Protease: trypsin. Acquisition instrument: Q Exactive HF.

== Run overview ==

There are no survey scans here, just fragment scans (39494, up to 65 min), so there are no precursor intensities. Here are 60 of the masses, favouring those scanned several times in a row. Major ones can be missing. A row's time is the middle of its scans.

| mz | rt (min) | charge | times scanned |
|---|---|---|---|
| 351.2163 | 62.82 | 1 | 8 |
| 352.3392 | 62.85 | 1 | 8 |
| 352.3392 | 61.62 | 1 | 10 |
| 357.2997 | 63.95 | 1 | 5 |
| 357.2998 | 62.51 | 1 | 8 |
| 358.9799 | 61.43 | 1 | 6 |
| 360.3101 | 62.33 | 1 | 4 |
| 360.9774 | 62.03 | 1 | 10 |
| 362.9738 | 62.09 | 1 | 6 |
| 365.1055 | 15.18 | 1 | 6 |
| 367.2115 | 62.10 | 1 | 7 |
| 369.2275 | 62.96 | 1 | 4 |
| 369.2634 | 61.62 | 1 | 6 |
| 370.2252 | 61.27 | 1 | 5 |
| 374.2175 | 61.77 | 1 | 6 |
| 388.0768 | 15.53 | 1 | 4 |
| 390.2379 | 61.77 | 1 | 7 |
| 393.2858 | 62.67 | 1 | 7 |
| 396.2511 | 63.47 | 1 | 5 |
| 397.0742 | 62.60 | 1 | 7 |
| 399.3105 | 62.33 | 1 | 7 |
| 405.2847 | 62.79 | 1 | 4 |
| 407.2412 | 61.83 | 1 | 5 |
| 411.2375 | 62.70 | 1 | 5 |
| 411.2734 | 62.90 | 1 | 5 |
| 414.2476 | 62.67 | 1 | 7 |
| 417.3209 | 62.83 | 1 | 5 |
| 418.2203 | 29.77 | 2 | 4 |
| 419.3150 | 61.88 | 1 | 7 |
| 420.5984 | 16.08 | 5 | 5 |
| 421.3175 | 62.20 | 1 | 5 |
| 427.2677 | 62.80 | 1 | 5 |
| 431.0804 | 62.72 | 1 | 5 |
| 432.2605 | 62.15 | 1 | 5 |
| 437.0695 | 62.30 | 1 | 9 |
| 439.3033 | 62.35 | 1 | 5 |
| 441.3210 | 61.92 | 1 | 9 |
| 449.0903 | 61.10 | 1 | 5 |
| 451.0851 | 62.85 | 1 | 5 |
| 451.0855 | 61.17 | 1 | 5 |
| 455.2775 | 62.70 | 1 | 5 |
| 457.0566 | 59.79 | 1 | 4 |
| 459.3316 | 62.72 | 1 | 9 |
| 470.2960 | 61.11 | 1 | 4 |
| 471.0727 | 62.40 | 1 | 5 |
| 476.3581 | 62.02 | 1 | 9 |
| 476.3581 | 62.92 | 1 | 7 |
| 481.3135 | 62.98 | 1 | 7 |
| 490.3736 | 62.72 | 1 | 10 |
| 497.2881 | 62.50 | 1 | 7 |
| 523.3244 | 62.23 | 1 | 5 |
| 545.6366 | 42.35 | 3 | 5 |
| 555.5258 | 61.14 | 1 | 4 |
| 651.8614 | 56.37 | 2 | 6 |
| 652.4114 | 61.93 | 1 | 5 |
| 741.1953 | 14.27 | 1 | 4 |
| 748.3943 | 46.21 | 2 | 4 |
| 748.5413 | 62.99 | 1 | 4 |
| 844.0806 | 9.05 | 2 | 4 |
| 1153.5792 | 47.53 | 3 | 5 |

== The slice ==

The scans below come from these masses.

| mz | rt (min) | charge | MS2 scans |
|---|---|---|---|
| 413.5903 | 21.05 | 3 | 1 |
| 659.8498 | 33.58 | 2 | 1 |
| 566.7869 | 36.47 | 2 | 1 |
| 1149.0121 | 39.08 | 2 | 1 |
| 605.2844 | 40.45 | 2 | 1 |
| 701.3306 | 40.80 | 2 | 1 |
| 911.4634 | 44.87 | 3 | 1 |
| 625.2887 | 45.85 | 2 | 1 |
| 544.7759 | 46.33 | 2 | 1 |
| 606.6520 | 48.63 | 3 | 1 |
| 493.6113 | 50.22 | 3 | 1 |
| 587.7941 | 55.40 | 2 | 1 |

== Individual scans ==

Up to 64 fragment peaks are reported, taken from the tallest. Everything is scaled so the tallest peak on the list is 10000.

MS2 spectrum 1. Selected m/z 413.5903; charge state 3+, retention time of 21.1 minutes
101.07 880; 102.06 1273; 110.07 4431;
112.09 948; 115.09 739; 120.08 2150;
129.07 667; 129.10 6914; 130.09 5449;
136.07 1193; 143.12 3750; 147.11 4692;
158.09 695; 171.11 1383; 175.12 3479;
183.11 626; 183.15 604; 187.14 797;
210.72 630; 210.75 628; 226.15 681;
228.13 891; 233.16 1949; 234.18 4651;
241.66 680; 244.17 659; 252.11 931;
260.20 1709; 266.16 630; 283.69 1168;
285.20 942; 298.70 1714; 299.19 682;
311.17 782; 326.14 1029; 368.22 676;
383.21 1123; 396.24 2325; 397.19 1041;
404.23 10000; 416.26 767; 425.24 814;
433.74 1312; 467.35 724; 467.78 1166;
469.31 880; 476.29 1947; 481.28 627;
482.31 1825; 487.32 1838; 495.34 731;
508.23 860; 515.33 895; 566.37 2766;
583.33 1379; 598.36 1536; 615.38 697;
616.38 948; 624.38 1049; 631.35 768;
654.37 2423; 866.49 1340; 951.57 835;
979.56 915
Ion assignments:
147.11	y1
260.20	y2
187.14	y3(2+)
487.32	y5
244.17	y5(2+)
615.38	y6
285.20	b2
495.34	b4
624.38	b5
866.49	b8
433.74	b8(2+)
979.56	b9
129.10	y1-H2O
130.09	y1-NH3
598.36	y6-NH3
368.22	b6-NH3(2+)
425.24	b8-NH3(2+)
481.28	b9-H2O(2+)
467.35	a4
951.57	a9
228.13	int GGL
101.07	imm(Q)
102.06	imm(E)
112.09	imm(R-NH3)
Ranking:
  RKPLEQGGLLK: near certain, 99%

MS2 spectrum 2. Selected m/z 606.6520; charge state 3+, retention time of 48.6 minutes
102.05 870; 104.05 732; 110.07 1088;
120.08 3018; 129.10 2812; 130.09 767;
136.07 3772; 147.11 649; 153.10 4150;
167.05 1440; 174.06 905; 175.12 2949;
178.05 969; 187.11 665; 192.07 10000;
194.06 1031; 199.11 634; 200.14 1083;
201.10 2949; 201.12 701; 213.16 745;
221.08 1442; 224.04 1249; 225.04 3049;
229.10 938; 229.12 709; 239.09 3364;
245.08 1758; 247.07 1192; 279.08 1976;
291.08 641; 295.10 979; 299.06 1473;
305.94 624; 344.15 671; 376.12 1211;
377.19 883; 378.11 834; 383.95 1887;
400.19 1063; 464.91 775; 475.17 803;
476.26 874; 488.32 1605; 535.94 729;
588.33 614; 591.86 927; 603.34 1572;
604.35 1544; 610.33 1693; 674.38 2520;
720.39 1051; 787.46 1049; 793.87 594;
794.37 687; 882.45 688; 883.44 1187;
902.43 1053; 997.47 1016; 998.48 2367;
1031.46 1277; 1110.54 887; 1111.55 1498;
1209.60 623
Ion assignments:
175.12	y1
488.32	y4
603.34	y5
674.38	y6
787.46	y7
400.19	b3
610.33	b5
902.43	b7
1031.46	b8
102.05	a1
136.07	imm(Y)
Ranking:
  ERNPLYEEIADVTIR: near certain, 99%

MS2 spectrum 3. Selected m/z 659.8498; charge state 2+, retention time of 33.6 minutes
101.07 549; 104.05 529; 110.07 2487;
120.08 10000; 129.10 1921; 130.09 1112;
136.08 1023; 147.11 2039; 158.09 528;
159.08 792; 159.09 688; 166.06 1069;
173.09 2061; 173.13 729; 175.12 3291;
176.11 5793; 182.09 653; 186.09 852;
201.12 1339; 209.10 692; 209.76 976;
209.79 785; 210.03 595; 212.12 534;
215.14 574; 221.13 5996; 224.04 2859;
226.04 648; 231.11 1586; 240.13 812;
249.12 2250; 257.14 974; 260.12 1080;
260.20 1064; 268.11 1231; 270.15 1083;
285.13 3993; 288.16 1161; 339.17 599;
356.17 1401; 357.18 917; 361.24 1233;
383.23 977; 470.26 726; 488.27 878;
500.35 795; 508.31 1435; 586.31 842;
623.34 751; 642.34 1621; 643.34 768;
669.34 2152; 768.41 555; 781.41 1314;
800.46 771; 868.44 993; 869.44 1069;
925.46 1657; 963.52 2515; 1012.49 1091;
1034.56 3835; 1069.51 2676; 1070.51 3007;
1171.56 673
Ion assignments:
175.12	y1
500.35	y4
800.46	y7
963.52	y8
1034.56	y9
586.31	y10(2+)
285.13	b2
356.17	b3
158.09	y1-NH3
257.14	a2
357.18	int QDL
470.26	int QDLI
101.07	imm(Q)
110.07	imm(H)
120.08	imm(F)
136.08	imm(Y)
Ranking:
  FHAYGQDLIVR: near certain, 99%

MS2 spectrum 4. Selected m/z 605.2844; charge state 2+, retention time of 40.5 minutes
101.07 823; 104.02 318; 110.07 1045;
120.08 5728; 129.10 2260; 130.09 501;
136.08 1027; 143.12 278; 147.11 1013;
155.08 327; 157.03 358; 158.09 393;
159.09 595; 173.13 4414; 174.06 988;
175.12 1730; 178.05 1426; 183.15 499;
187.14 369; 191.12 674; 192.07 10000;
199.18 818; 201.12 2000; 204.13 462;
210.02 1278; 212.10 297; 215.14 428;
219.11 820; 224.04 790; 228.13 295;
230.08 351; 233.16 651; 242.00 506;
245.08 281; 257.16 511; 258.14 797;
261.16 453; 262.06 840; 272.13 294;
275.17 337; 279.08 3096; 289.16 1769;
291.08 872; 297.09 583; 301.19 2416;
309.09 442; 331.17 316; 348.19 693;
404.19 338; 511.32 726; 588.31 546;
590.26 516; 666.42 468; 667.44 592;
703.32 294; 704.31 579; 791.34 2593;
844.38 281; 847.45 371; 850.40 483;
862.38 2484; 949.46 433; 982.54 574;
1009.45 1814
Ion assignments:
175.12	y1
289.16	y2
404.19	y3
590.26	y4
704.31	y5
791.34	y6
862.38	y7
1009.45	y8
201.12	b2
348.19	b3
158.09	y1-NH3
272.13	y2-NH3
173.13	a2
120.08	imm(F)
159.09	imm(W)
Ranking:
  SLFASNWDNR: near certain, 99%

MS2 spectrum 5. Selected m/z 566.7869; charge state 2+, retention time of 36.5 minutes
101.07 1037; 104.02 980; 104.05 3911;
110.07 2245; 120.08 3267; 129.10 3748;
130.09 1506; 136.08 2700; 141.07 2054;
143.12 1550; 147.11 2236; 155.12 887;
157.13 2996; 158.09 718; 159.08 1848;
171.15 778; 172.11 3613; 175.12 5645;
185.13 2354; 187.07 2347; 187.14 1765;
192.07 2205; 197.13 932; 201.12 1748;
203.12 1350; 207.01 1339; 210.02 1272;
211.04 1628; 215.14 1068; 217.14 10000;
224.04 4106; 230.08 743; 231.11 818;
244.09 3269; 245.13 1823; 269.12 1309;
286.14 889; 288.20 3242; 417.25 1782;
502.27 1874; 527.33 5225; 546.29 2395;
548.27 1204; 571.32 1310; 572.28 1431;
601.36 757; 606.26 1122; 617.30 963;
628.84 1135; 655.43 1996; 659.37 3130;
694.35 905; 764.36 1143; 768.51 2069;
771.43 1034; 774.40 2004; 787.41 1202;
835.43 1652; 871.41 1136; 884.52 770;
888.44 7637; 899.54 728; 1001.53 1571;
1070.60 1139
Ion assignments:
175.12	y1
288.20	y2
417.25	y3
546.29	y4
659.37	y5
774.40	y6
888.44	y7
1001.53	y8
245.13	b2
158.09	y1-NH3
871.41	y7-NH3
217.14	a2
104.05	imm(M)
Ranking:
  MLNDIEEIR: near certain, 99%

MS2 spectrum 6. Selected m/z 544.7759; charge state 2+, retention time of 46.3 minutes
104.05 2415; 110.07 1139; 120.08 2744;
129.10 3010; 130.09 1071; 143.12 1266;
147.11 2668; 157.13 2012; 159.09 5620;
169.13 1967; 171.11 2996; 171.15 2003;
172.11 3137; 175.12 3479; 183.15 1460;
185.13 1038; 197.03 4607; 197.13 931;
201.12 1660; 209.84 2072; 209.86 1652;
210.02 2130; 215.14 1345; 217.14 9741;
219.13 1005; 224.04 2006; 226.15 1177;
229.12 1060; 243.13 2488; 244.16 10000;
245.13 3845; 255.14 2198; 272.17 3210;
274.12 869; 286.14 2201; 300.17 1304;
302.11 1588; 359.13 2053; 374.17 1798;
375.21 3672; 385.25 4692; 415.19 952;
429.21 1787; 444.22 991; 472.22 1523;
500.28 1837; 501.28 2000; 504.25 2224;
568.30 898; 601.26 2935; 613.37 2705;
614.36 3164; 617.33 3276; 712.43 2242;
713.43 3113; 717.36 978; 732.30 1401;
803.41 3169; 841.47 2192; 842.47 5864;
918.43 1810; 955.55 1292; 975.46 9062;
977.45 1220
Ion assignments:
147.11	y1
244.16	y2
375.21	y3
504.25	y4
617.33	y5
803.41	y6
918.43	y7
975.46	y8
171.11	b2
286.14	b3
472.22	b4
129.10	y1-H2O
130.09	y1-NH3
226.15	y2-H2O
143.12	a2
444.22	a4
359.13	int GDW
429.21	int WLE
104.05	imm(M)
159.09	imm(W)
Ranking:
  IGDWLEMPK: near certain, 99%
Likely also present: MLEVLDIPR, 2+, precursor 543.30. Ions: y1 175.12, b2 245.13, y2 272.17, b3 374.17, y3 385.25, y4 500.28, y5 613.37, y6 712.43

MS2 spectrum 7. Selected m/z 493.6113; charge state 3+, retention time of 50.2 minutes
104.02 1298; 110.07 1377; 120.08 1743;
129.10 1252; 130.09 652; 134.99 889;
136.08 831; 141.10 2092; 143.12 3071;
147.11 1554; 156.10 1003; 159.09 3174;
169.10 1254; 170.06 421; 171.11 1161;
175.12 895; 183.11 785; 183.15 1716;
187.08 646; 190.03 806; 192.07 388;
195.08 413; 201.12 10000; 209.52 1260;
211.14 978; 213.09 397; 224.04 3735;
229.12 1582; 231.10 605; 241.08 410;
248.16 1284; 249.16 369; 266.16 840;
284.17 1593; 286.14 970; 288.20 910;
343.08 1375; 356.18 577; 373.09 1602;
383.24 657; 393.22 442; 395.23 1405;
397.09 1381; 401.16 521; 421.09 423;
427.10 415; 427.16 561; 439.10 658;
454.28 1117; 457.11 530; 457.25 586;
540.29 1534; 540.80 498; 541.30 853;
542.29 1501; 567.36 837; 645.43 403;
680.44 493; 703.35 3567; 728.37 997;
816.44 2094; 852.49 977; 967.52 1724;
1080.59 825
Ion assignments:
147.11	y1
284.17	y2
383.24	y3
454.28	y4
567.36	y5
680.44	y6
852.49	y8
967.52	y9
1080.59	y10
540.80	y10(2+)
229.12	b2
286.14	b3
129.10	y1-H2O
130.09	y1-NH3
266.16	y2-H2O
201.12	a2
401.16	int LDGD
110.07	imm(H)
Ranking:
  DIGILDGDLLAVHK: near certain, 99%

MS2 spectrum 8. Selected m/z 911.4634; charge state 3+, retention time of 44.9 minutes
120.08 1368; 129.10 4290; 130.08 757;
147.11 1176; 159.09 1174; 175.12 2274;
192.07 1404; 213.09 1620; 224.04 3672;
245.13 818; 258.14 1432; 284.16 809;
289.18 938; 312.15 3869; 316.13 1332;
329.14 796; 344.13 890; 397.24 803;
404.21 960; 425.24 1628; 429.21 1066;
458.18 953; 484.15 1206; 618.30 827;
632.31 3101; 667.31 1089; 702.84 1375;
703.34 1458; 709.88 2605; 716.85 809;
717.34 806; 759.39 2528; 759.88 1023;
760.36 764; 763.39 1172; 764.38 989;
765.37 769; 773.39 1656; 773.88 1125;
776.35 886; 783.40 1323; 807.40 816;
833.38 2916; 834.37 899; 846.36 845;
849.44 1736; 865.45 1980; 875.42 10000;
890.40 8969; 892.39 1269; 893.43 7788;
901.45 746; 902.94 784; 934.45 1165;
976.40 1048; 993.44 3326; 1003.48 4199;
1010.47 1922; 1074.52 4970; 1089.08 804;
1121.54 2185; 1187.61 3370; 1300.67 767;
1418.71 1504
Ion assignments:
147.11	y1
289.18	y3
404.21	y4
632.31	y6
776.35	y8
833.38	y9
890.40	y10
1003.48	y11
1074.52	y12
1187.61	y13
1300.67	y14
846.36	b8
993.44	b9
1121.54	b10
667.31	b12(2+)
716.85	b13(2+)
773.39	b14(2+)
865.45	b16(2+)
129.10	y1-H2O
130.08	y1-NH3
120.08	b3-H2O(2+)
976.40	b9-NH3
764.38	b14-H2O(2+)
312.15	int PDV
329.14	int AEQ
344.13	int PMD
425.24	int PDVI
Ranking:
  KGAEQMNSFKPDVIIALGGGSPMDAAK: near certain, 99%

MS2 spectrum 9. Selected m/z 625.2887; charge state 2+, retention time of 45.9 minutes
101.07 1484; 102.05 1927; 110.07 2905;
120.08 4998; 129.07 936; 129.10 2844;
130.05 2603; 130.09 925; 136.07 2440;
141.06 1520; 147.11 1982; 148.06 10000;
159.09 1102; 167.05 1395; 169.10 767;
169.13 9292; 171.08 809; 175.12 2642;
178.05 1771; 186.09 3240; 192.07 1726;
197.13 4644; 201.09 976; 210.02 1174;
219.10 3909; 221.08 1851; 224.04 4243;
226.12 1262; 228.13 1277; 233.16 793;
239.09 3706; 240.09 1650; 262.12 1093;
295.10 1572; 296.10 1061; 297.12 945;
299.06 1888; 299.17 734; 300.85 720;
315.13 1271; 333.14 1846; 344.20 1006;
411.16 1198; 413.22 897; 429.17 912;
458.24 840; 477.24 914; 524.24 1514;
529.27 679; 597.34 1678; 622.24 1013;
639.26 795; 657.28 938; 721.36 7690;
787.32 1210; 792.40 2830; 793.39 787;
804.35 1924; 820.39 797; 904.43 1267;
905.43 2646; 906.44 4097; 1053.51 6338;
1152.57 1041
Ion assignments:
148.06	y1
219.10	y2
333.14	y4
315.13	b3
429.17	b4
657.28	b6
804.35	b7
130.05	y1-H2O
201.09	y2-H2O
297.12	b3-H2O
411.16	b4-H2O
524.24	b5-H2O
639.26	b6-H2O
787.32	b7-NH3
102.05	a1
186.09	int GGA
228.13	int IGG
299.17	int IGGA
101.07	imm(Q)
120.08	imm(F)
Ranking:
  EGQNLDFIGGAE: near certain, 99%

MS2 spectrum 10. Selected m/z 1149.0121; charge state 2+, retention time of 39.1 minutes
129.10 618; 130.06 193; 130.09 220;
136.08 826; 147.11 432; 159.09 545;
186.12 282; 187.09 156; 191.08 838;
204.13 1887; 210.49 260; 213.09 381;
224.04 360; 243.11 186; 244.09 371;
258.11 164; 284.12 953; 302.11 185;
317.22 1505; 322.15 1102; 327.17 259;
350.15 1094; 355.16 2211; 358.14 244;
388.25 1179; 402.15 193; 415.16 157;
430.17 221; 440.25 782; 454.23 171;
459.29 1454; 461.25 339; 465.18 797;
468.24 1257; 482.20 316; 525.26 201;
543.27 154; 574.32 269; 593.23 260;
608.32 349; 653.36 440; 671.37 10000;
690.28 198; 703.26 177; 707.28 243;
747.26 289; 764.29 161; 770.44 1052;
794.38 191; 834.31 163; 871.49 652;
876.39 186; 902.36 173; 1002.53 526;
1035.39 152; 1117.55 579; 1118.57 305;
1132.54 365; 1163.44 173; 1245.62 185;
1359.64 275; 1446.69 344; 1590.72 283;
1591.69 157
Ion assignments:
147.11	y1
204.13	y2
317.22	y3
388.25	y4
459.29	y5
574.32	y6
671.37	y7
770.44	y8
871.49	y9
1002.53	y10
1117.55	y11
1245.62	y12
1359.64	y13
1446.69	y14
1590.72	y16
350.15	b2
465.18	b3
593.23	b4
707.28	b5
764.29	b6
129.10	y1-H2O
130.09	y1-NH3
186.12	y2-H2O
653.36	y7-H2O
834.31	b7-NH3
1163.44	b10-NH3
322.15	a2
213.09	int PD
243.11	int QN
244.09	int DQ
258.11	int DAA
284.12	int PDA
302.11	int WD
355.16	int PDAA
358.14	int DQN
415.16	int DQNG
430.17	int WDQ
468.24	int PDAAI
136.08	imm(Y)
159.09	imm(W)
Ranking:
  YWDQNGSSNQDMTVPDAAIGK: near certain, 99%

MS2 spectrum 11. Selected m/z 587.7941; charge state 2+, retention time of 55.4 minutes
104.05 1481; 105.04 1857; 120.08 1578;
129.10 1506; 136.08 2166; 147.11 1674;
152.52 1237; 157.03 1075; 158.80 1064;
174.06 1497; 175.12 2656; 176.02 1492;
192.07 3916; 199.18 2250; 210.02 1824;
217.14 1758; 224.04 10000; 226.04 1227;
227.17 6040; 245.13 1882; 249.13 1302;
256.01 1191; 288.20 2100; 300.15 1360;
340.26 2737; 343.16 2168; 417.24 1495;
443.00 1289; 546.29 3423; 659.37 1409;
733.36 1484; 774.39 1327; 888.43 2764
Compared with scan 5, the neutral mass is about 42.01 Da heavier. The peaks in common include scan 5's y1, y2, y3, y4, y5, y6 and y7.
Ion assignments:
175.12	y1
288.20	y2
417.24	y3
546.29	y4
659.37	y5
774.39	y6
888.43	y7
174.06	b1
343.16	int LND
104.05	imm(M)
Ranking:
  (ac)-MLNDIEEIR: near certain, 99%

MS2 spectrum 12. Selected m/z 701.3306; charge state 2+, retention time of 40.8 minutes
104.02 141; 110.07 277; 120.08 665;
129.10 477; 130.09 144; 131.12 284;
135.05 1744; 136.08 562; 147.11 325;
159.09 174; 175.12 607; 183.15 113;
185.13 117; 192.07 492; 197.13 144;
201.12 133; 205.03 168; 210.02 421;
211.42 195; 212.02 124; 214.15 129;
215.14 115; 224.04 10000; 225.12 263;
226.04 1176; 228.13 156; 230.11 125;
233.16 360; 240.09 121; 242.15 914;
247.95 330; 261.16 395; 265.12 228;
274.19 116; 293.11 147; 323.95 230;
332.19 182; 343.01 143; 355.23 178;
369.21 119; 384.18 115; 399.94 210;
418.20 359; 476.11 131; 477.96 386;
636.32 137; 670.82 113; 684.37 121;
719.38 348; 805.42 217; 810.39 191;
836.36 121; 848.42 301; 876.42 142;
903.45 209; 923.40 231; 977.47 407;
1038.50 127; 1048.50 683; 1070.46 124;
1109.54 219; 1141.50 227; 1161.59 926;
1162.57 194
Ion assignments:
175.12	y1
810.39	y6
1038.50	y8
1109.54	y9
293.11	b2
265.12	a2
136.08	imm(Y)
Ranking:
  YEADLEELTYR: very likely, 90%
Likely also present: LQLAEESATVWR, 2+, precursor 701.87. Ions: b2 242.15, b3 355.23, y6 719.38, y7 848.42, y8 977.47, y9 1048.50, y10 1161.59

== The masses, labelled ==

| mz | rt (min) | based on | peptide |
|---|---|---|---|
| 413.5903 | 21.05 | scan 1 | RKPLEQGGLLK |
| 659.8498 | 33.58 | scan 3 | FHAYGQDLIVR |
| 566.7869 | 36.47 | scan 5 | MLNDIEEIR |
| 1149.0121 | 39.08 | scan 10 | YWDQNGSSNQDMTVPDAAIGK |
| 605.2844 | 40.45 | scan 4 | SLFASNWDNR |
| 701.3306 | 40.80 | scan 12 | YEADLEELTYR |
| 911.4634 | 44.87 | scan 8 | KGAEQMNSFKPDVIIALGGGSPMDAAK |
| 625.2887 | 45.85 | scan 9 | EGQNLDFIGGAE |
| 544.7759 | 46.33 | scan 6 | IGDWLEMPK |
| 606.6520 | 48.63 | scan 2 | ERNPLYEEIADVTIR |
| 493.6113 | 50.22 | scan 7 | DIGILDGDLLAVHK |
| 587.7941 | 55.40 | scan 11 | (ac)-MLNDIEEIR |